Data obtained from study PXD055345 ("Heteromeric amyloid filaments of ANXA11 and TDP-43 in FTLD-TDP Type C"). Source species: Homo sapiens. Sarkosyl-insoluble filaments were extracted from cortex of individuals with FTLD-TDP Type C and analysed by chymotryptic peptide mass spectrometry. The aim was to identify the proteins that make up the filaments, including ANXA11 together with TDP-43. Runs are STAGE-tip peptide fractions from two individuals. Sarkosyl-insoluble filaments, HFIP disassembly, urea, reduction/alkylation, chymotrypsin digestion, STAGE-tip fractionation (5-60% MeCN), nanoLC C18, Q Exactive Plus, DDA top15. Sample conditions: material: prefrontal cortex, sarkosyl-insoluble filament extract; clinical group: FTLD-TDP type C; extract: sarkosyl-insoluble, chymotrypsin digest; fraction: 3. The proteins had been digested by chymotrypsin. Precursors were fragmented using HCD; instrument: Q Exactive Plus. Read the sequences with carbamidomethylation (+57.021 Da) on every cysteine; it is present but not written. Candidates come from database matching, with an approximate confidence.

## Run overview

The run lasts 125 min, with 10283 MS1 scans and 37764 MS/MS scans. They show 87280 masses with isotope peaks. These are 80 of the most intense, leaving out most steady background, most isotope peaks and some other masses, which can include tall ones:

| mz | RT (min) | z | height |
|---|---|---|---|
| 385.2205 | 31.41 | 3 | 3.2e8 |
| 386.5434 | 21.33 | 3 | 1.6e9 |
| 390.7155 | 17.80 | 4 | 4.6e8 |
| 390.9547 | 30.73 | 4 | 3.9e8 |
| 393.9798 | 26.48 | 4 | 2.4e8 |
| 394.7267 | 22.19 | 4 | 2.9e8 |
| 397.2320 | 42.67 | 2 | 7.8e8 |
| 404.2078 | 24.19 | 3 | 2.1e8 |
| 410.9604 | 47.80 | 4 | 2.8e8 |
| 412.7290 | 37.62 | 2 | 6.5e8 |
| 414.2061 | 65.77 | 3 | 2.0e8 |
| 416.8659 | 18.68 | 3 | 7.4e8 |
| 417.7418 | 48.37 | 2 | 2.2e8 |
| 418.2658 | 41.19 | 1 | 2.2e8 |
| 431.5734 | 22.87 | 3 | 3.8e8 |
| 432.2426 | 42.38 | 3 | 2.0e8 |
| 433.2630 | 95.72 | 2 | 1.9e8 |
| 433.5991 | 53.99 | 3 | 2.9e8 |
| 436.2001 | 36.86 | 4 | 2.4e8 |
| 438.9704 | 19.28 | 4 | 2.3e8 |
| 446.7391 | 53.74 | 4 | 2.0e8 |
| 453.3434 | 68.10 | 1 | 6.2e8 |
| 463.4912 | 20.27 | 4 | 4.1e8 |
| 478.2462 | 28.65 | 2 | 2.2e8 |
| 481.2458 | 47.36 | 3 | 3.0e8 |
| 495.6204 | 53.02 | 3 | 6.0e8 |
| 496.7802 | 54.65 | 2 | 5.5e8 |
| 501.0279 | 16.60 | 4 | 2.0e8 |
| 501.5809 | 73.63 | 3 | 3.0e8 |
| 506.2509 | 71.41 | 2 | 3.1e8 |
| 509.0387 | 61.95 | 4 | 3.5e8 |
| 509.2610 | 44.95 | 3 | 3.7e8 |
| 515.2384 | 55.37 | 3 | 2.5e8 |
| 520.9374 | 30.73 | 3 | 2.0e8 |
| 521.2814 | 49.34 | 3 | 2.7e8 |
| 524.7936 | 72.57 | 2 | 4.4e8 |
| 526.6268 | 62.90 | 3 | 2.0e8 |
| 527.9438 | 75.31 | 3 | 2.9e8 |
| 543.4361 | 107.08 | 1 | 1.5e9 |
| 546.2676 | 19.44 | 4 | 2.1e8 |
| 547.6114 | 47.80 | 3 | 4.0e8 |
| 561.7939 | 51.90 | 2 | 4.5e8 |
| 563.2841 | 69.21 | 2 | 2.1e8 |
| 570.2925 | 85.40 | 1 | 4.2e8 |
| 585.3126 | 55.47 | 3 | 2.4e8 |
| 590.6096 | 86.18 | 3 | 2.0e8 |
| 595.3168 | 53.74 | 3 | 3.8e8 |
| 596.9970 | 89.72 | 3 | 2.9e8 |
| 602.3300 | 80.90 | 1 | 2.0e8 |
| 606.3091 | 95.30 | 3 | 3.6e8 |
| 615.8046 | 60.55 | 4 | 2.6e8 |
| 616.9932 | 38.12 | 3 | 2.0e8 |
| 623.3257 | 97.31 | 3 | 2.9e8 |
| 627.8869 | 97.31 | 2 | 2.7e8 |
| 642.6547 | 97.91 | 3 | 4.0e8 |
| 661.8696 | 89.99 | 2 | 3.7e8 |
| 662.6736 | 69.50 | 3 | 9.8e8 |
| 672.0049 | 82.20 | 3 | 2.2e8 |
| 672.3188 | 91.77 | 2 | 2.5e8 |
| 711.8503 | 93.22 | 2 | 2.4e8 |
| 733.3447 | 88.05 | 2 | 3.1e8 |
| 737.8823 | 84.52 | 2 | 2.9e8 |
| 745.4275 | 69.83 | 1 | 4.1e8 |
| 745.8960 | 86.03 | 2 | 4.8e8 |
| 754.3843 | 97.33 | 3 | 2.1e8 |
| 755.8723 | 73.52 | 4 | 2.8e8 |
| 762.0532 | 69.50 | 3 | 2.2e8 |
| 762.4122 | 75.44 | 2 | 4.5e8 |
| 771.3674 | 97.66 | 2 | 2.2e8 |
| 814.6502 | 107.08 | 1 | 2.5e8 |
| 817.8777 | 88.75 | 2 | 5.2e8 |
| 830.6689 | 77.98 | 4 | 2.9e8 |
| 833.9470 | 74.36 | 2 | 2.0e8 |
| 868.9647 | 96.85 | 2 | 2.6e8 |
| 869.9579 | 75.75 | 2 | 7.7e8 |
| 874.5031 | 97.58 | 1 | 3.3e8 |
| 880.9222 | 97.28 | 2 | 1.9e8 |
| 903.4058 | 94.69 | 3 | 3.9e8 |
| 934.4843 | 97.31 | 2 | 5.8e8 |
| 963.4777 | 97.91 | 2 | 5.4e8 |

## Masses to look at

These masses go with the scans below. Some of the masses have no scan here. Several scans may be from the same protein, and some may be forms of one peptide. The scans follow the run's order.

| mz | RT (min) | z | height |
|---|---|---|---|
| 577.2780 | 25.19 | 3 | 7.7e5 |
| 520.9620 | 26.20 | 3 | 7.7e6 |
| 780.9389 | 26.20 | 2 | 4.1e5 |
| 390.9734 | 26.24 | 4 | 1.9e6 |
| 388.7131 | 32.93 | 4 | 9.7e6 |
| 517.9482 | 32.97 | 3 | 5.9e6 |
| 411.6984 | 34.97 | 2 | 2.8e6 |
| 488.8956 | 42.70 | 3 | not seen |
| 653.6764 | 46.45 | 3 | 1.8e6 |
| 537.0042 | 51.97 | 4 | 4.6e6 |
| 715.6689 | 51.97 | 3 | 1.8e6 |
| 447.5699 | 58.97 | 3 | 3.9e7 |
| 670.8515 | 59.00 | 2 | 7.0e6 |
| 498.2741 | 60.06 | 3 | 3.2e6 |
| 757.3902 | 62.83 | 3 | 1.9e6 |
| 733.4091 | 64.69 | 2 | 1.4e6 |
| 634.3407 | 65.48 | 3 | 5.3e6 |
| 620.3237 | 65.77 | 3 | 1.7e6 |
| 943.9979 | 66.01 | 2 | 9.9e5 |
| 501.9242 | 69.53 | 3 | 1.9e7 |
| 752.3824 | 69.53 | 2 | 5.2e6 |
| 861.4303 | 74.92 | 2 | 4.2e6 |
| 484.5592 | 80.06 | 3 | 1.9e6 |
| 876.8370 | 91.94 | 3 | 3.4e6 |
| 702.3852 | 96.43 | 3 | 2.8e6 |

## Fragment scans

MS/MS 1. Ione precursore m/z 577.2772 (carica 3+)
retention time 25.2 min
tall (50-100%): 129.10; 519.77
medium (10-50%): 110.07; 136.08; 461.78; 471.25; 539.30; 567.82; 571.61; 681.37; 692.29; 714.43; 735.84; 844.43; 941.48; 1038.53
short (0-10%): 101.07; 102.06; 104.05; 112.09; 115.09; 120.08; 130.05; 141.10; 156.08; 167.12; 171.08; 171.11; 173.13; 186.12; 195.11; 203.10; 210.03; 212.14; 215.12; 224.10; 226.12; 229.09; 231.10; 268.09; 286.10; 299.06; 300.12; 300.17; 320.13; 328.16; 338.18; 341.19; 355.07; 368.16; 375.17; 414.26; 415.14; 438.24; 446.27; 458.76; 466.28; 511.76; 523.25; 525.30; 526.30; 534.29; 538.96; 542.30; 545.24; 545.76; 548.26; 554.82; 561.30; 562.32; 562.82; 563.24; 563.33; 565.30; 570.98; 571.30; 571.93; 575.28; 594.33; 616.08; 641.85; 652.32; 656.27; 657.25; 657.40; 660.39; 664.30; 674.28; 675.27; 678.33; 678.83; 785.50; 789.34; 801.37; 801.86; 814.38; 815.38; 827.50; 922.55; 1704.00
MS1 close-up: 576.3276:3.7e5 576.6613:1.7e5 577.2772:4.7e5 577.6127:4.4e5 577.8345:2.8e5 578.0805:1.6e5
Interpretation: KMDSTEPPYSQKRY
Estimated confidence: confident
Close rivals: -
From: Elongation factor 1-alpha 1 (EEF1A1, P68104) (or a close relative)
Matched peaks: 101.07 is Imm-Q, 102.06 is Imm-E, 104.05 is Imm-M, 112.09 is Imm-R-NH3, 136.08 is Imm-Y, 167.12 is int PP-CO, 195.11 is int PP, 203.10 is int TE-CO, 231.10 is int TE, 338.18 is y2, 341.19 is y5^2+, 375.17 is b3, 466.28 is y3, 471.25 is y7^2+, 519.77 is y8^2+, 545.24 is b5-H2O, 563.24 is b5, 571.61 is parent-NH3^3+, 575.28 is y9-H2O^2+, 594.33 is y4, 664.30 is a6, 674.28 is b6-H2O, 675.27 is b6-NH3, 678.33 is y11^2+, 681.37 is y5, 692.29 is b6, 735.84 is y12^2+, 789.34 is b7, 801.37 is y13^2+, 844.43 is y6, 941.48 is y7, 1038.53 is y8

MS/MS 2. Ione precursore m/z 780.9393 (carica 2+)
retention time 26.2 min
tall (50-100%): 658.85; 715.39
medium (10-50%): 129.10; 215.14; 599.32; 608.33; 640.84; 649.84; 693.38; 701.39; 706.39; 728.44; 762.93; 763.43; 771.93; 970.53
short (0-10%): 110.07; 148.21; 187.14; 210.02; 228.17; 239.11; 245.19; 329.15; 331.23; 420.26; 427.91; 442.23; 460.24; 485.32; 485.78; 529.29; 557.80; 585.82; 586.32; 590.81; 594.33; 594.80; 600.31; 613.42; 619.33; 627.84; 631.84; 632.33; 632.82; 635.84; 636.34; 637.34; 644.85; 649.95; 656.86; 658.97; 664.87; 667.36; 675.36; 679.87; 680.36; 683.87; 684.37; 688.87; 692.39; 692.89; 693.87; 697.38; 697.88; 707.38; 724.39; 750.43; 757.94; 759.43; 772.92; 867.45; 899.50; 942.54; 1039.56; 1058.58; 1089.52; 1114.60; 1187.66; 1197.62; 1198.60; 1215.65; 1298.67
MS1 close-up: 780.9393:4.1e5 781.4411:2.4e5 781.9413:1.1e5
Interpretation: KVTRKDGNASGTTLL
Estimated confidence: confident
Close rivals: -
From: Elongation factor 1-alpha 1 (EEF1A1, P68104) (or a close relative)
Matched peaks: 187.14 is int TL-CO, 215.14 is int TL, 228.17 is b2, 245.19 is y2, 485.32 is b4, 485.78 is b9^2+, 529.29 is b10^2+, 557.80 is b11^2+, 599.32 is b12-H2O^2+, 608.33 is b12^2+, 613.42 is b5, 649.84 is b13-H2O^2+, 658.85 is b13^2+, 667.36 is y13^2+, 706.39 is b14-H2O^2+, 715.39 is b14^2+, 728.44 is b6, 771.93 is parent-H2O^2+, 899.50 is b8, 942.54 is a9, 970.53 is b9, 1039.56 is b10-H2O, 1114.60 is b11, 1197.62 is b12-H2O, 1198.60 is b12-NH3, 1215.65 is b12, 1298.67 is b13-H2O

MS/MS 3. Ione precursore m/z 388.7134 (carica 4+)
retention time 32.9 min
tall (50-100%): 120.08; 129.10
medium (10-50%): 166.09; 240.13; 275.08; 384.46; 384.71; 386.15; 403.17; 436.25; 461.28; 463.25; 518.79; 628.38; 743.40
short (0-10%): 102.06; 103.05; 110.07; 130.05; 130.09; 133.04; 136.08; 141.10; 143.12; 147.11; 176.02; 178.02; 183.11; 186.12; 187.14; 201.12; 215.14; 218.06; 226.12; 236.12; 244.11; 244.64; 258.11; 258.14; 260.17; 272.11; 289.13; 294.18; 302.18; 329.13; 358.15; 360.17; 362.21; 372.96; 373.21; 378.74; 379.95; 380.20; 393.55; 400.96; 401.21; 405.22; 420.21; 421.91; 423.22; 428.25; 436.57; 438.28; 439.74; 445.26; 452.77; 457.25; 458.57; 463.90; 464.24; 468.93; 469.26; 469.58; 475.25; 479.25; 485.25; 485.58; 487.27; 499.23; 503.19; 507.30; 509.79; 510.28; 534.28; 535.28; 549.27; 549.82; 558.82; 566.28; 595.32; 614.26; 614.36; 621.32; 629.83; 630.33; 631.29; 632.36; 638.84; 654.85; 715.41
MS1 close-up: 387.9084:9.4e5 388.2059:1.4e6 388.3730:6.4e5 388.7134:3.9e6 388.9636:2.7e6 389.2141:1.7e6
Interpretation: KCGGIDKRTIEKF
Estimated confidence: confident
Close rivals: -
From: Elongation factor 1-alpha 1 (EEF1A1, P68104) (or a close relative)
Matched peaks: 102.06 is Imm-E, 120.08 is Imm-F, 133.04 is Imm-C(cam), 166.09 is y1, 272.11 is b2-NH3, 275.08 is int CGG, 289.13 is b2, 294.18 is y2, 329.13 is b3-NH3, 384.46 is parent-NH3^4+, 384.71 is parent-NH3^4+ isotope, 386.15 is b4-NH3, 403.17 is b4, 405.22 is y3-H2O, 421.91 is y11^3+, 423.22 is y3, 452.77 is y7-NH3^2+, 461.28 is y7^2+, 475.25 is y12^3+, 499.23 is b5-NH3, 509.79 is y8-H2O^2+, 510.28 is y8-NH3^2+, 518.79 is y8^2+, 614.26 is b6-NH3, 621.32 is b11-NH3^2+, 629.83 is b11^2+, 631.29 is b6, 632.36 is y11^2+

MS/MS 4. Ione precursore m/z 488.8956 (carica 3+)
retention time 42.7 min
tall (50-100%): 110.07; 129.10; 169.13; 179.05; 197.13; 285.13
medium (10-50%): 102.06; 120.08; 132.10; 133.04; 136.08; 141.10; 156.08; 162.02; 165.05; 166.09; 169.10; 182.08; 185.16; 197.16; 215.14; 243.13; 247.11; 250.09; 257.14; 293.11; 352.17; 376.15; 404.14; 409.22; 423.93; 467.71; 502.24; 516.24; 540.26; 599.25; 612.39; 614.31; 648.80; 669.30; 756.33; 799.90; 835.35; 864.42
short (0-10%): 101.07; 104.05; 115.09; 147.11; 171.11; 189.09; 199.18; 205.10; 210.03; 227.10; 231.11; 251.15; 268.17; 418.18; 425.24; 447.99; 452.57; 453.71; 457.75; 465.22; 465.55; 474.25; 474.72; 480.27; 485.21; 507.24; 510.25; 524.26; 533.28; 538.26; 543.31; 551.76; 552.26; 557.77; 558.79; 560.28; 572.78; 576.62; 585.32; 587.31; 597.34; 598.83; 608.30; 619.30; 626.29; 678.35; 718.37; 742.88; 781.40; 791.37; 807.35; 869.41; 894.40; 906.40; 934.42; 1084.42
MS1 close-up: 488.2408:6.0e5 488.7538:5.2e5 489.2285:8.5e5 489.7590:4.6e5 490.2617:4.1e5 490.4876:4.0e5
Interpretation: APVLDCHTAHIAC
Estimated confidence: confident
Close rivals: -
From: Elongation factor 1-alpha 1 (EEF1A1, P68104)
Matched peaks: 110.07 is Imm-H, 133.04 is Imm-C(cam), 141.10 is a2, 169.10 is b2, 179.05 is y1, 250.09 is y2, 268.17 is b3, 425.24 is int PVLD, 465.22 is y12^3+, 465.55 is y12^3+ isotope, 485.21 is y8^2+, 551.76 is b10^2+, 552.26 is b10^2+ isotope, 599.25 is y10^2+, 608.30 is b11^2+, 648.80 is y11^2+, 791.37 is y7-H2O, 894.40 is b8, 1084.42 is y9

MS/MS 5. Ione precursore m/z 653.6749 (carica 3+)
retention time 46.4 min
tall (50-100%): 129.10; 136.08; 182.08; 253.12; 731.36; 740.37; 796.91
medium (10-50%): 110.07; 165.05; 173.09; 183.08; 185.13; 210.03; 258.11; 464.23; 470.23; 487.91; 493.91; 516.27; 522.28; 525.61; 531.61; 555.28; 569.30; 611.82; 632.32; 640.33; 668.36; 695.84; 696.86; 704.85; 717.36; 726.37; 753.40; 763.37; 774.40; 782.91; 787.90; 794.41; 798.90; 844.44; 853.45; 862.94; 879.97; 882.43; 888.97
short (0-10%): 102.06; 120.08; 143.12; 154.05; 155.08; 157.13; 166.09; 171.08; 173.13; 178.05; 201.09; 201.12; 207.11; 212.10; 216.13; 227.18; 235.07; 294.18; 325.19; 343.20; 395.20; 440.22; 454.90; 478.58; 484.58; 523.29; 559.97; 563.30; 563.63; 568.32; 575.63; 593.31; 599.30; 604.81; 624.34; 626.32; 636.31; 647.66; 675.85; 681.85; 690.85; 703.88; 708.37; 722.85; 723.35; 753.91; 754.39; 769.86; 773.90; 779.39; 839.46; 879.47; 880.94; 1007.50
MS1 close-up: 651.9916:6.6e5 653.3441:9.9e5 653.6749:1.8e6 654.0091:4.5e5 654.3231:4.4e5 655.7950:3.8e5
Interpretation: EAGISKNGQTREHALLAY selected as M+1
Estimated confidence: confident
Close rivals: -
From: Elongation factor 1-alpha 1 (EEF1A1, P68104) (or a close relative)
Matched peaks: 102.06 is a1, 110.07 is Imm-H, 136.08 is Imm-Y, 157.13 is int AL-CO, 173.09 is a2, 173.13 is int IS-CO, 182.08 is y1, 183.08 is b2-H2O, 185.13 is int AL, 201.09 is b2, 201.12 is int IS, 216.13 is int SK, 227.18 is int LL, 253.12 is y2, 258.11 is b3, 647.66 is parent-NH3^3+, 695.84 is b13-H2O^2+, 704.85 is b13^2+, 731.36 is b14-H2O^2+, 740.37 is b14^2+, 787.90 is b15-H2O^2+, 794.41 is y14^2+, 796.91 is b15^2+, 844.44 is b16-H2O^2+, 853.45 is b16^2+, 879.47 is y16^2+, 879.97 is b17-H2O^2+, 888.97 is b17^2+

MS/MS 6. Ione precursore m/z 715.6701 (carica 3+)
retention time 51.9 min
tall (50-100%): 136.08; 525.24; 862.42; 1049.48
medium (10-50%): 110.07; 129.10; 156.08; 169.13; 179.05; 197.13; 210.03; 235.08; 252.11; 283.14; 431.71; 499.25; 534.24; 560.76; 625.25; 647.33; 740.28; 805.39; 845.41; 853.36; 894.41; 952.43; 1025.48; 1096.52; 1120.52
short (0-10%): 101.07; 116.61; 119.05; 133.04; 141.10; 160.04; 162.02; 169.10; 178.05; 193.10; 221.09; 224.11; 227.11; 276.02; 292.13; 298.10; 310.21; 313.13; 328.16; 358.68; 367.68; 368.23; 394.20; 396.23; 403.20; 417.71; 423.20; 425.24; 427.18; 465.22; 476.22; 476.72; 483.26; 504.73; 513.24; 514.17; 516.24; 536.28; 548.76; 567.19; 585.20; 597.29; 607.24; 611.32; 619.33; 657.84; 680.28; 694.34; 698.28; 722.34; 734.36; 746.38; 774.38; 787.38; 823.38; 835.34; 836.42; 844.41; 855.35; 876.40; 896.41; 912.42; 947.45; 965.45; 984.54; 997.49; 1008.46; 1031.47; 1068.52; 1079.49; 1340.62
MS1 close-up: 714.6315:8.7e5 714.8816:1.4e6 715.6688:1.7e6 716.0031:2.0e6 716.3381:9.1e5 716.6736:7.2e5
Interpretation: NHPGQISAGYAPVLDCHTAH
Estimated confidence: confident
Close rivals: -
From: Elongation factor 1-alpha 1 (EEF1A1, P68104)
Matched peaks: 101.07 is Imm-Q, 110.07 is Imm-H, 133.04 is Imm-C(cam), 136.08 is Imm-Y, 141.10 is int AP-CO, 156.08 is y1, 169.10 is int AP, 169.13 is int PV-CO, 193.10 is int GY-CO, 197.13 is int PV, 221.09 is int GY, 224.11 is a2, 227.11 is y2, 235.08 is b2-NH3, 252.11 is b2, 283.14 is int PGQ, 292.13 is int AGY, 298.10 is int CH, 310.21 is int PVL, 313.13 is y5^2+, 328.16 is y3, 358.68 is b7-H2O^2+, 367.68 is b7^2+, 394.20 is b8-H2O^2+, 396.23 is int PGQI, 403.20 is b8^2+, 423.20 is b9-NH3^2+, 425.24 is int PVLD, 427.18 is y7^2+, 431.71 is b9^2+, 465.22 is y4, 476.72 is y8^2+, 483.26 is int PGQIS, 504.73 is b10-NH3^2+, 513.24 is b10^2+, 514.17 is int DCHT, 516.24 is b5-H2O, 525.24 is y9^2+, 534.24 is b5, 548.76 is b11^2+, 560.76 is y10^2+, 597.29 is b12^2+, 607.24 is y5-H2O, 619.33 is a6, 625.25 is y5, 647.33 is b6, 734.36 is b7, 740.28 is y6, 787.38 is b8-H2O, 835.34 is y7-H2O, 844.41 is b9-H2O, 853.36 is y7, 862.42 is b9, 947.45 is y18^2+, 952.43 is y8, 997.49 is a10, 1008.46 is b10-NH3, 1025.48 is b10, 1031.47 is y9-H2O, 1049.48 is y9, 1068.52 is a11, 1079.49 is b11-NH3, 1096.52 is b11, 1120.52 is y10

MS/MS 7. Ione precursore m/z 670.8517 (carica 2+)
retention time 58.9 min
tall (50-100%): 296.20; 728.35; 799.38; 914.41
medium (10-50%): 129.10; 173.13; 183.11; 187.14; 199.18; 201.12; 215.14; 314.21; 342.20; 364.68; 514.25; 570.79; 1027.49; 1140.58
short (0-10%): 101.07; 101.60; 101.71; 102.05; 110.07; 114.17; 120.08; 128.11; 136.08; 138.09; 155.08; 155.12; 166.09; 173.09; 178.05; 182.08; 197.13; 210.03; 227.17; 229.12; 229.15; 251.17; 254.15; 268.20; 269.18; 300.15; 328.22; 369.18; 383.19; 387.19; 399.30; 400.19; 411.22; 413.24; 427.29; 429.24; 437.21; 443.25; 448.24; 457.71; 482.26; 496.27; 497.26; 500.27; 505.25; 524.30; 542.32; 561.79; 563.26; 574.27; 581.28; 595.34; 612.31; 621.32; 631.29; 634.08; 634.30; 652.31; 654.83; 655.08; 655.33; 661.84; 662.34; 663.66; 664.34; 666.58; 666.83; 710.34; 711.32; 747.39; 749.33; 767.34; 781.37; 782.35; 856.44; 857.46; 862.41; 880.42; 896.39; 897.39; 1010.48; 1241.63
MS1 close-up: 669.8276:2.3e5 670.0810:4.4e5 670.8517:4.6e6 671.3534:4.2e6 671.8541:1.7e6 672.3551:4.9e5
Interpretation: VTIIDAPGHRDF
Estimated confidence: confident
Close rivals: -
From: Elongation factor 1-alpha 1 (EEF1A1, P68104) (or a close relative)
Matched peaks: 110.07 is Imm-H, 120.08 is Imm-F, 155.08 is int PG, 166.09 is y1, 173.13 is a2, 183.11 is b2-H2O, 187.14 is int TI-CO, 197.13 is int TI-H2O, 199.18 is int II-CO, 201.12 is b2, 215.14 is int TI, 227.17 is int II, 229.12 is int ID, 296.20 is b3-H2O, 300.15 is int IDA, 314.21 is b3, 328.22 is int TII, 342.20 is int IID, 364.68 is y6^2+, 399.30 is a4, 400.19 is y7^2+, 413.24 is int IIDA, 427.29 is b4, 437.21 is y3, 443.25 is int TIID, 448.24 is int PGHR, 457.71 is y8^2+, 505.25 is y9-H2O^2+, 514.25 is y9^2+, 524.30 is b5-H2O, 542.32 is b5, 561.79 is y10-H2O^2+, 563.26 is int PGHRD, 570.79 is y10^2+, 574.27 is y4, 595.34 is b6-H2O, 612.31 is y11-H2O^2+, 621.32 is y11^2+, 631.29 is y5, 661.84 is parent-H2O^2+, 662.34 is parent-NH3^2+, 710.34 is y6-H2O, 711.32 is y6-NH3, 728.35 is y6, 781.37 is y7-H2O, 782.35 is y7-NH3, 799.38 is y7, 896.39 is y8-H2O, 897.39 is y8-NH3, 914.41 is y8, 1027.49 is y9, 1140.58 is y10, 1241.63 is y11

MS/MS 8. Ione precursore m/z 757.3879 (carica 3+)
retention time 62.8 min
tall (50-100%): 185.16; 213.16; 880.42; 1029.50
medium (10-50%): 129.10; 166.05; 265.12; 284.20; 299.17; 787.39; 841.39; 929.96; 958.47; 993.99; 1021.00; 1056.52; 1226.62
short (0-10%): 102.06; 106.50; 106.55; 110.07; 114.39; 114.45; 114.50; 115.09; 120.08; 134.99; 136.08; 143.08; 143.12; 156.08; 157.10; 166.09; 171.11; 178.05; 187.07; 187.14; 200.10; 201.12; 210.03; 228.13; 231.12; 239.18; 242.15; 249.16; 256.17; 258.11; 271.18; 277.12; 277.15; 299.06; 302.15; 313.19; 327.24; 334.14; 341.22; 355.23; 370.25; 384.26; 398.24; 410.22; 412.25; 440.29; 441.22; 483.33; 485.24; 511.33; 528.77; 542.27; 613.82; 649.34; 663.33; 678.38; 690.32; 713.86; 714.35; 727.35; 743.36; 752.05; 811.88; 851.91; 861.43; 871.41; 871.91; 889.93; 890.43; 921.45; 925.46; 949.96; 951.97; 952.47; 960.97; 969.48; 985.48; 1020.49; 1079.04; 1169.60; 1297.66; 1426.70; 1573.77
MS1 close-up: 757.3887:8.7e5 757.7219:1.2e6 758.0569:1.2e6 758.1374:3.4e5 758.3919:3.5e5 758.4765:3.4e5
Interpretation: IVAAGVGEFEAGISKNGQTREH
Estimated confidence: confident
Close rivals: -
From: Elongation factor 1-alpha 1 (EEF1A1, P68104) (or a close relative)
Matched peaks: 102.06 is Imm-E, 110.07 is Imm-H, 115.09 is int AA-CO, 120.08 is Imm-F, 129.10 is int GV-CO, 143.08 is int AA, 143.12 is int VA-CO, 156.08 is y1, 157.10 is int GV, 171.11 is int VA, 185.16 is a2, 187.07 is int GE, 200.10 is int AAG, 201.12 is int IS, 213.16 is b2, 228.13 is int AGV, 242.15 is int VAA, 258.11 is int EAG, 277.12 is int EF, 284.20 is b3, 299.17 is int VAAG, 327.24 is a4, 334.14 is int GEF, 355.23 is b4, 384.26 is a5, 412.25 is b5, 441.22 is y3, 483.33 is a6, 511.33 is b6, 528.77 is y9^2+, 542.27 is y4, 613.82 is y11^2+, 649.34 is y12^2+, 713.86 is y13^2+, 714.35 is y13^2+ isotope, 727.35 is y6, 787.39 is y14^2+, 841.39 is y7, 851.91 is y15^2+, 871.41 is y16-H2O^2+, 871.91 is y16-NH3^2+, 880.42 is y16^2+, 929.96 is y17^2+, 949.96 is y18-NH3^2+, 952.47 is y8-NH3, 958.47 is y18^2+, 969.48 is y8, 985.48 is y19-NH3^2+, 993.99 is y19^2+, 1020.49 is y20-H2O^2+, 1021.00 is y20-NH3^2+, 1029.50 is y20^2+, 1056.52 is y9, 1079.04 is y21^2+, 1169.60 is y10, 1226.62 is y11, 1297.66 is y12, 1426.70 is y13, 1573.77 is y14

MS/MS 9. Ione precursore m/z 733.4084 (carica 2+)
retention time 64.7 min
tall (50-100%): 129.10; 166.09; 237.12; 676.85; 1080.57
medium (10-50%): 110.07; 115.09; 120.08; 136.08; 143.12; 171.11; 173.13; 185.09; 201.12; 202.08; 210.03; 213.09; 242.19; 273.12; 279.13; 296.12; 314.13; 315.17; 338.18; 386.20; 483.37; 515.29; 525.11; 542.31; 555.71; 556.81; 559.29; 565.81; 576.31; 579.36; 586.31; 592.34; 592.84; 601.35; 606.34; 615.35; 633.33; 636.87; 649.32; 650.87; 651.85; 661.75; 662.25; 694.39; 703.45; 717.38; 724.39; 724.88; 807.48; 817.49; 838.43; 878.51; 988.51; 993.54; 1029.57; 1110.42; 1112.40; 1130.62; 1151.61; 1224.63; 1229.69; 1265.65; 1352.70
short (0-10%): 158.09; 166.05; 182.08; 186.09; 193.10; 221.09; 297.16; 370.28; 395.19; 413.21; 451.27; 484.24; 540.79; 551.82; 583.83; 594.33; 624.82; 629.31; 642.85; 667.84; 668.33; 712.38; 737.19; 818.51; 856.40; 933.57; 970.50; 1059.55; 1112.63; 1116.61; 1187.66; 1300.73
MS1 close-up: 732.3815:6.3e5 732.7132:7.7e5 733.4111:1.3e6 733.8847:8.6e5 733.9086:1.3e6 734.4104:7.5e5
Interpretation: IKKIGYNPDTVAF
Estimated confidence: confident
Close rivals: -
From: Elongation factor 1-alpha 1 (EEF1A1, P68104) (or a close relative)
Matched peaks: 120.08 is Imm-F, 136.08 is Imm-Y, 166.09 is y1, 237.12 is y2, 242.19 is b2, 296.12 is int PDT-H2O, 314.13 is int PDT, 370.28 is b3, 413.21 is int PDTV, 483.37 is b4, 515.29 is b9^2+, 556.81 is b10-H2O^2+, 565.81 is b10^2+, 606.34 is b11-H2O^2+, 615.35 is b11^2+, 649.32 is y6, 650.87 is b12^2+, 703.45 is b6, 817.49 is b7, 1029.57 is b9, 1130.62 is b10, 1224.63 is y11, 1229.69 is b11, 1300.73 is b12

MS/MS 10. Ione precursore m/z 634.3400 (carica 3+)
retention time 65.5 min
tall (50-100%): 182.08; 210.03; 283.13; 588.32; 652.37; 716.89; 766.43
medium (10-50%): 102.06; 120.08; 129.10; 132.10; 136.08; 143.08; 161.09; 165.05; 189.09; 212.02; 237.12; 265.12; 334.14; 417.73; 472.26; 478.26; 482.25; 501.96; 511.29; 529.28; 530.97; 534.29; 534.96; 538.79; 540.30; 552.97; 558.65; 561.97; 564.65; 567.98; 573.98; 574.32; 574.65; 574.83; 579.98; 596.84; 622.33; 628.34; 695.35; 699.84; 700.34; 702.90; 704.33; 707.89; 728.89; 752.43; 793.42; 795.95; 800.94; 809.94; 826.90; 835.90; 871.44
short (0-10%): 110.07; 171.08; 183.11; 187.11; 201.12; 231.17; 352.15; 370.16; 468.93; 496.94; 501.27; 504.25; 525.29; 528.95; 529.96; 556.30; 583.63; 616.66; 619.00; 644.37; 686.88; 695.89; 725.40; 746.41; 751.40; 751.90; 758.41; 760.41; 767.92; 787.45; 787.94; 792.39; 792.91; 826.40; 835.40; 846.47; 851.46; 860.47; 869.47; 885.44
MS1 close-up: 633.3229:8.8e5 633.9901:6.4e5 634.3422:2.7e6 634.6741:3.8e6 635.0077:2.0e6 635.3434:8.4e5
Interpretation: SQK(me3)RYEEIVKEVSTY
Estimated confidence: leaning
Close rivals: -
From: Elongation factor 1-alpha 1 (EEF1A1, P68104) (or a close relative), if the peptide is right
Matched peaks: 102.06 is Imm-E, 136.08 is Imm-Y, 182.08 is y1, 265.12 is y2-H2O, 283.13 is y2, 352.15 is y3-H2O, 370.16 is y3, 417.73 is b6^2+, 482.25 is b7^2+, 538.79 is b8^2+, 588.32 is b9^2+, 628.34 is parent-H2O^3+, 652.37 is b10^2+, 707.89 is b11-H2O^2+, 716.89 is b11^2+, 766.43 is b12^2+, 800.94 is b13-H2O^2+, 809.94 is b13^2+, 851.46 is b14-H2O^2+, 860.47 is b14^2+

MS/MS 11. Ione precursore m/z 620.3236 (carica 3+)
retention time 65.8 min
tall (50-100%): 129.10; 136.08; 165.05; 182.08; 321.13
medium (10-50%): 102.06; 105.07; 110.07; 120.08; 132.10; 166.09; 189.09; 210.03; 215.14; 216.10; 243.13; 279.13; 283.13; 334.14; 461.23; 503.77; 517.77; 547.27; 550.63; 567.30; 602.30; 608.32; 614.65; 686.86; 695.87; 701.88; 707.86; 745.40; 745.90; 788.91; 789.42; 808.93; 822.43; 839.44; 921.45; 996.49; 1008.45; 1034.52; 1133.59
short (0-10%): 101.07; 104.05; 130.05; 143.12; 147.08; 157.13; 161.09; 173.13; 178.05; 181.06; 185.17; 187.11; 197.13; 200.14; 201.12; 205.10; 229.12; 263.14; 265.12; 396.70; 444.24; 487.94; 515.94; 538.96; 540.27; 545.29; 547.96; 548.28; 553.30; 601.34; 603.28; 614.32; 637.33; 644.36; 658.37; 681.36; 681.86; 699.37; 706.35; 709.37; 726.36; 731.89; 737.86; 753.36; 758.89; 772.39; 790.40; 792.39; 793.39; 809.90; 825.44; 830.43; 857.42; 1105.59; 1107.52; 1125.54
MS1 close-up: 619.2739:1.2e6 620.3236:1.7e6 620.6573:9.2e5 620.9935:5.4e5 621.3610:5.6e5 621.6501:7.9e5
Interpretation: SQKRYEEIVKEVSTY
Estimated confidence: confident
Close rivals: -
From: Elongation factor 1-alpha 1 (EEF1A1, P68104) (or a close relative)
Matched peaks: 101.07 is Imm-Q, 102.06 is Imm-E, 136.08 is Imm-Y, 182.08 is y1, 216.10 is b2, 265.12 is y2-H2O, 283.13 is y2, 396.70 is b6^2+, 444.24 is int KEVS, 461.23 is b7^2+, 517.77 is b8^2+, 567.30 is b9^2+, 614.32 is parent-H2O^3+, 614.65 is parent-NH3^3+, 686.86 is b11-H2O^2+, 695.87 is b11^2+, 726.36 is y6, 745.40 is b12^2+, 745.90 is b12^2+ isotope, 788.91 is b13^2+, 792.39 is b6, 822.43 is y13^2+, 825.44 is y7, 830.43 is b14-H2O^2+, 839.44 is b14^2+, 921.45 is b7, 1034.52 is b8, 1105.59 is a9, 1133.59 is b9

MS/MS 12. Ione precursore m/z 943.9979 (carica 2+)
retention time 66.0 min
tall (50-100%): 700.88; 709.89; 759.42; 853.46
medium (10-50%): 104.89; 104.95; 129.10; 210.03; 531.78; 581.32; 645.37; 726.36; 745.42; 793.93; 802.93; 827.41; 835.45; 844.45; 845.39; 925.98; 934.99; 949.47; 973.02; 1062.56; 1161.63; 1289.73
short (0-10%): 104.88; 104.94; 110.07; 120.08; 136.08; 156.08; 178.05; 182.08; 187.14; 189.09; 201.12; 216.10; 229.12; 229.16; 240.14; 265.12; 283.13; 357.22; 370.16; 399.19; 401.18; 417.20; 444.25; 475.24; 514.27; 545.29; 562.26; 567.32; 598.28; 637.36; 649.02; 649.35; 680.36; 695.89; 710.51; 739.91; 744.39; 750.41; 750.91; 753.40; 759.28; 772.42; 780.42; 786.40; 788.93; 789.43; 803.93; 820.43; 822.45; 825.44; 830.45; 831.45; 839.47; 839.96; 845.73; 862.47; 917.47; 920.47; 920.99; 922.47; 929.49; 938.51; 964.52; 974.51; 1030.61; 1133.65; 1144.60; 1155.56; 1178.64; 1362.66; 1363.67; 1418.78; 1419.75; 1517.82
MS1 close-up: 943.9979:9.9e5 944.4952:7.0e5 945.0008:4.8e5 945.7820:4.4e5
Against scan 11, this peptide measures about 28.03 Da heavier. Shared peaks include scan 11's b2, y1, y2, y6 and y7. Shifted by that mass, divided by the ion's charge: scan 11's b6 to 820.43, b7 to 949.47, b7^2+ to 475.24, b8 to 1062.56, b8^2+ to 531.78.
Interpretation: SQKR(me2)YEEIVKEVSTY
Estimated confidence: leaning
Close rivals: SQK(me2)RYEEIVKEVSTY (doubtful)
From: Elongation factor 1-alpha 1 (EEF1A1, P68104) (or a close relative)
Matched peaks (best match): 136.08 is Imm-Y, 182.08 is y1, 189.09 is int ST, 201.12 is int EV-CO, 216.10 is b2, 229.12 is int EV, 265.12 is y2-H2O, 283.13 is y2, 357.22 is int VKE, 370.16 is y3, 417.20 is int EVST, 444.25 is int KEVS, 475.24 is b7^2+, 531.78 is b8^2+, 581.32 is b9^2+, 598.28 is y5, 645.37 is b10^2+, 700.88 is b11-H2O^2+, 709.89 is b11^2+, 726.36 is y6, 750.41 is b12-H2O^2+, 750.91 is b12-NH3^2+, 759.42 is b12^2+, 793.93 is b13-H2O^2+, 802.93 is b13^2+, 820.43 is b6, 825.44 is y7, 844.45 is b14-H2O^2+, 853.46 is b14^2+, 934.99 is parent-H2O^2+, 938.51 is y8, 949.47 is b7, 1062.56 is b8, 1144.60 is b9-NH3, 1161.63 is b9, 1289.73 is b10, 1418.78 is b11, 1517.82 is b12

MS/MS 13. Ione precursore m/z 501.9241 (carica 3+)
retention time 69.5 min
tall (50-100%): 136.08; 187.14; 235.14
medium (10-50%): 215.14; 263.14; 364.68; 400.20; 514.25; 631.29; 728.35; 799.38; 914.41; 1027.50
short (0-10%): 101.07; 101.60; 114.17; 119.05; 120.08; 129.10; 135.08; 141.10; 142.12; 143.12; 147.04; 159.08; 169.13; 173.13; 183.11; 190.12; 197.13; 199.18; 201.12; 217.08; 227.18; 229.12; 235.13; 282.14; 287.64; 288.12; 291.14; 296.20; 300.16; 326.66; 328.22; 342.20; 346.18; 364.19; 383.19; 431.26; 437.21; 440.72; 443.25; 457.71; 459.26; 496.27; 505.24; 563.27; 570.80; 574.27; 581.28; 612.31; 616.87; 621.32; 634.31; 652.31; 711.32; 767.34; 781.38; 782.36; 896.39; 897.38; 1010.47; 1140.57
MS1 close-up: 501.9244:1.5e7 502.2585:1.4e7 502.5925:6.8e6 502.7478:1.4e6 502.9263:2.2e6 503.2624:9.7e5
Relative to scan 7, this peptide measures about 163.06 Da heavier. Shared peaks include scan 7's y7, y7^2+, y8, y8^2+, y9, y9^2+, y10^2+ and y11^2+. Shifted by that mass: that scan's b2 to 364.19 (b3 here).
Interpretation: YVTIIDAPGHRDF
Estimated confidence: confident
Close rivals: -
From: Elongation factor 1-alpha 1 (EEF1A1, P68104) (or a close relative)
Matched peaks: 120.08 is Imm-F, 136.08 is Imm-Y, 173.13 is int VT-CO, 183.11 is int VT-H2O, 187.14 is int TI-CO, 197.13 is int TI-H2O, 199.18 is int II-CO, 201.12 is int VT, 215.14 is int TI, 227.18 is int II, 229.12 is int ID, 235.14 is a2, 263.14 is b2, 287.64 is y4^2+, 300.16 is int IDA, 328.22 is int TII, 342.20 is int IID, 346.18 is b3-H2O, 364.19 is b3, 364.68 is y6^2+, 400.20 is y7^2+, 437.21 is y3, 443.25 is int TIID, 457.71 is y8^2+, 459.26 is b4-H2O, 505.24 is y9-H2O^2+, 514.25 is y9^2+, 570.80 is y10^2+, 574.27 is y4, 612.31 is y11-H2O^2+, 621.32 is y11^2+, 631.29 is y5, 711.32 is y6-NH3, 728.35 is y6, 781.38 is y7-H2O, 782.36 is y7-NH3, 799.38 is y7, 896.39 is y8-H2O, 897.38 is y8-NH3, 914.41 is y8, 1010.47 is y9-NH3, 1027.50 is y9

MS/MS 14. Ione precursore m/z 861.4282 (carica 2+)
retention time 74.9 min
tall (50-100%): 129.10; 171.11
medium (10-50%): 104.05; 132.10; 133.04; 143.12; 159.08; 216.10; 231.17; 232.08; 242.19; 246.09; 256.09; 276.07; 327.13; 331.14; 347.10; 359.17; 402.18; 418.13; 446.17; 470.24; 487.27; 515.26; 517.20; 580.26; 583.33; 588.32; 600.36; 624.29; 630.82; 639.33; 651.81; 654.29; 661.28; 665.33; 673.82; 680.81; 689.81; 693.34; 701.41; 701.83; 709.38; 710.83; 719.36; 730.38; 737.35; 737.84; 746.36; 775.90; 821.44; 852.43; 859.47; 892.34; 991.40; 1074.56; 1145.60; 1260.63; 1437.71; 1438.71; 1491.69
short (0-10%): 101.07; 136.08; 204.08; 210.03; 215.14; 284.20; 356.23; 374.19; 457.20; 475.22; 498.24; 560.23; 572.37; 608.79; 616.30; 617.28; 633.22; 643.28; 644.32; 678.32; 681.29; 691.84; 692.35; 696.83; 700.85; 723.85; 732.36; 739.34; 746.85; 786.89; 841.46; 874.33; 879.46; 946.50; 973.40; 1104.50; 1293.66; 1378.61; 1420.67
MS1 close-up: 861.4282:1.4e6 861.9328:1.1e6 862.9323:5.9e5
Interpretation: IKNMITGTSQADCAVL
Estimated confidence: confident
Close rivals: -
From: Elongation factor 1-alpha 1 (EEF1A1, P68104) (or a close relative)
Matched peaks: 101.07 is Imm-Q, 104.05 is Imm-M, 132.10 is y1, 133.04 is Imm-C(cam), 231.17 is y2, 242.19 is b2, 284.20 is y3-H2O, 331.14 is int CAV, 347.10 is int ADC, 356.23 is b3, 359.17 is int NMI, 374.19 is int KNM, 446.17 is int DCAV, 470.24 is b4-NH3, 487.27 is b4, 583.33 is b5-NH3, 600.36 is b5, 630.82 is b12^2+, 701.41 is b6, 701.83 is b13-H2O^2+, 710.83 is b13^2+, 737.35 is b14-H2O^2+, 737.84 is b14-NH3^2+, 786.89 is b15-H2O^2+, 841.46 is b8-H2O, 852.43 is parent-H2O^2+, 859.47 is b8, 946.50 is b9, 1074.56 is b10, 1104.50 is y11-H2O, 1145.60 is b11, 1260.63 is b12, 1420.67 is b13, 1491.69 is b14

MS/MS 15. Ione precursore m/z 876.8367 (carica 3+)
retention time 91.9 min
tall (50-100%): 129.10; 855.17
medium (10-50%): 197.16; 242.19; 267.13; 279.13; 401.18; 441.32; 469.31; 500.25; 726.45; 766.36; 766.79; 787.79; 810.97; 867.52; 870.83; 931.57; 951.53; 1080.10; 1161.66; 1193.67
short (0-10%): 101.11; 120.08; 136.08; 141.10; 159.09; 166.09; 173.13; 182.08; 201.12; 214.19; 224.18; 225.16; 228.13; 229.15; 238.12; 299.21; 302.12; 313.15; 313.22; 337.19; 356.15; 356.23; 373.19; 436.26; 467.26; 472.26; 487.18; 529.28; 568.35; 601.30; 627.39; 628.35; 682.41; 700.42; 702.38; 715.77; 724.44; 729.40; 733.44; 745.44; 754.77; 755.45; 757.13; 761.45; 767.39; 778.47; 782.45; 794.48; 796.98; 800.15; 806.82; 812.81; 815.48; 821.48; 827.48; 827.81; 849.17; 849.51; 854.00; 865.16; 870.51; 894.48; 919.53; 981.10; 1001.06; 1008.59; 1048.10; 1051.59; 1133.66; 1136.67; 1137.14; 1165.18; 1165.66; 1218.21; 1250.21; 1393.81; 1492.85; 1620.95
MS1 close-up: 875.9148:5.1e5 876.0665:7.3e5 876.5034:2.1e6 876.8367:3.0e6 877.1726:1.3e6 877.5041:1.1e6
Interpretation: KIGGIGTVPVGRVETGVLKPGM(ox)VVTF selected as M+1
Estimated confidence: fairly confident
Close rivals: -
From: Elongation factor 1-alpha 1 (EEF1A1, P68104) (or a close relative)
Matched peaks: 101.11 is a1, 120.08 is Imm-F, 141.10 is b3-H2O^2+, 166.09 is y1, 214.19 is a2, 224.18 is b2-H2O, 225.16 is b2-NH3, 228.13 is int IGG, 242.19 is b2, 267.13 is y2, 299.21 is b3, 302.12 is int PGM(ox), 356.23 is b4, 401.18 is int PGM(ox)V, 441.32 is a5, 469.31 is b5, 500.25 is int PGM(ox)VV, 568.35 is b12^2+, 601.30 is int PGM(ox)VVT, 627.39 is b7, 682.41 is b14^2+, 702.38 is y7-CH4SO, 726.45 is b8, 761.45 is b16^2+, 810.97 is b17^2+, 855.17 is parent-CH4SO^3+, 867.52 is b18^2+, 870.51 is parent-H2O^3+, 870.83 is parent-NH3^3+, 894.48 is y8, 919.53 is y18-CH4SO^2+, 931.57 is b19^2+, 951.53 is y18^2+, 1001.06 is y19^2+, 1008.59 is b21^2+, 1048.10 is y21-CH4SO^2+, 1051.59 is y20^2+, 1080.10 is y21^2+, 1161.66 is y24-CH4SO^2+, 1193.67 is y24^2+, 1218.21 is y25-CH4SO^2+, 1250.21 is y25^2+, 1620.95 is b17

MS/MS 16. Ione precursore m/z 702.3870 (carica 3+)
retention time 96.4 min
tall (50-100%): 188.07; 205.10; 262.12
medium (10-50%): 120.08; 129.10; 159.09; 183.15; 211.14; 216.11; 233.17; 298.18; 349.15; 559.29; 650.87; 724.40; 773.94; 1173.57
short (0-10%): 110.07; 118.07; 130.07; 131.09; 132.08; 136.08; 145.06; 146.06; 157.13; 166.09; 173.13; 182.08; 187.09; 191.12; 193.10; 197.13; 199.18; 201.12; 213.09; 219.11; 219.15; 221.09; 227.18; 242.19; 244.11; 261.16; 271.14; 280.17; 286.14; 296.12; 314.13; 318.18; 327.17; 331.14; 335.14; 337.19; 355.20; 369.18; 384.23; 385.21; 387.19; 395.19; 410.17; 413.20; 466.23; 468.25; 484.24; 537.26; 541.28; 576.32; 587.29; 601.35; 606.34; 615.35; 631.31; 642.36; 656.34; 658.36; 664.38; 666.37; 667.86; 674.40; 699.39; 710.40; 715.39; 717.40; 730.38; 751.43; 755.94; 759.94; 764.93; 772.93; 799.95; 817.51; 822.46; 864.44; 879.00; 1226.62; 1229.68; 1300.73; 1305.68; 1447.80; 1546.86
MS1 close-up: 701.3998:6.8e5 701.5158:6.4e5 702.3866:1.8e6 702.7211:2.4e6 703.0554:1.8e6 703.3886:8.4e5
Against scan 9, this peptide measures about 639.34 Da heavier. Recurring here: that scan's b2, b11, b11^2+, b12 and b12^2+.
Interpretation: IKKIGYNPDTVAFVPISGW
Estimated confidence: confident
Close rivals: -
From: Elongation factor 1-alpha 1 (EEF1A1, P68104) (or a close relative)
Matched peaks: 120.08 is Imm-F, 136.08 is Imm-Y, 145.06 is int SG, 159.09 is Imm-W, 173.13 is int TV-CO, 183.15 is int PI-CO, 187.09 is y1-H2O, 191.12 is int AF-CO, 193.10 is int GY-CO, 197.13 is int VP, 201.12 is int TV, 205.10 is y1, 211.14 is int PI, 213.09 is int PD, 219.11 is int AF, 221.09 is int GY, 242.19 is b2, 244.11 is y2-H2O, 262.12 is y2, 280.17 is int PIS-H2O, 296.12 is int PDT-H2O, 298.18 is int PIS, 314.13 is int PDT, 318.18 is int VAF, 331.14 is y3-H2O, 335.14 is int GYN, 349.15 is y3, 355.20 is int PISG, 387.19 is int DTVA, 413.20 is int PDTV, 484.24 is int PDTVA, 541.28 is y5-H2O, 559.29 is y5, 606.34 is b11-H2O^2+, 615.35 is b11^2+, 631.31 is int PDTVAF, 650.87 is b12^2+, 658.36 is y6, 715.39 is b13-H2O^2+, 724.40 is b13^2+, 764.93 is b14-H2O^2+, 773.94 is b14^2+, 822.46 is b15^2+, 879.00 is b16^2+, 1229.68 is b11, 1300.73 is b12, 1447.80 is b13, 1546.86 is b14

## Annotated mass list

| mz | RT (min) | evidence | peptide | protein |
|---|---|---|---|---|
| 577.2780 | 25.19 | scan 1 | KMDSTEPPYSQKRY | EEF1A1 (or a close relative) |
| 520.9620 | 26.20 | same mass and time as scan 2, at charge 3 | KVTRKDGNASGTTLL | EEF1A1 (or a close relative) |
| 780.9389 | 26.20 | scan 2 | KVTRKDGNASGTTLL | EEF1A1 (or a close relative) |
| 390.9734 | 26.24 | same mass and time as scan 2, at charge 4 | KVTRKDGNASGTTLL | EEF1A1 (or a close relative) |
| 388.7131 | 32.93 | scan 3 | KCGGIDKRTIEKF | EEF1A1 (or a close relative) |
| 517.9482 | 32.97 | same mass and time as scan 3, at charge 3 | KCGGIDKRTIEKF | EEF1A1 (or a close relative) |
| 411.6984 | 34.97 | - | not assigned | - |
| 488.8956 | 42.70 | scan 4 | APVLDCHTAHIAC | EEF1A1 |
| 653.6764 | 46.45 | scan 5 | EAGISKNGQTREHALLAY selected as M+1 | EEF1A1 (or a close relative) |
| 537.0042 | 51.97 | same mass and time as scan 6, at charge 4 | NHPGQISAGYAPVLDCHTAH | EEF1A1 |
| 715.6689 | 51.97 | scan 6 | NHPGQISAGYAPVLDCHTAH | EEF1A1 |
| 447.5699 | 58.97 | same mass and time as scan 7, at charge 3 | VTIIDAPGHRDF | EEF1A1 (or a close relative) |
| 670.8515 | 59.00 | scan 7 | VTIIDAPGHRDF | EEF1A1 (or a close relative) |
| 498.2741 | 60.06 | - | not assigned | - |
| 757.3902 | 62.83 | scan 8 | IVAAGVGEFEAGISKNGQTREH | EEF1A1 (or a close relative) |
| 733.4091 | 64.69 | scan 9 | IKKIGYNPDTVAF | EEF1A1 (or a close relative) |
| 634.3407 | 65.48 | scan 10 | SQK(me3)RYEEIVKEVSTY (uncertain) | EEF1A1 (or a close relative), if the peptide is right |
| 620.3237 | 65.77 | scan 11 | SQKRYEEIVKEVSTY | EEF1A1 (or a close relative) |
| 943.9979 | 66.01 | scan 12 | SQKR(me2)YEEIVKEVSTY (site uncertain) | EEF1A1 (or a close relative) |
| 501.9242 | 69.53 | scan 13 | YVTIIDAPGHRDF | EEF1A1 (or a close relative) |
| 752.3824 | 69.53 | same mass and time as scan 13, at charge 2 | YVTIIDAPGHRDF | EEF1A1 (or a close relative) |
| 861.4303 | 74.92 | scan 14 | IKNMITGTSQADCAVL | EEF1A1 (or a close relative) |
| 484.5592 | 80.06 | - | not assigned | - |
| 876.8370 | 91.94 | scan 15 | KIGGIGTVPVGRVETGVLKPGM(ox)VVTF selected as M+1 | EEF1A1 (or a close relative) |
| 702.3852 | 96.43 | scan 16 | IKKIGYNPDTVAFVPISGW | EEF1A1 (or a close relative) |

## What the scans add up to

- Scans 1, 2, 3, 4, 5, 6, 7, 8, 9, 11, 12, 13, 14, 15 and 16: 14 peptides of Elongation factor 1-alpha 1 (EEF1A1, P68104). These scans cover residues 30-42, 86-141, 154-196, 215-229, 255-280 and 348-370 of its 462 residues. 12 of the peptides could also come from a close relative. Scan 10 may belong here too.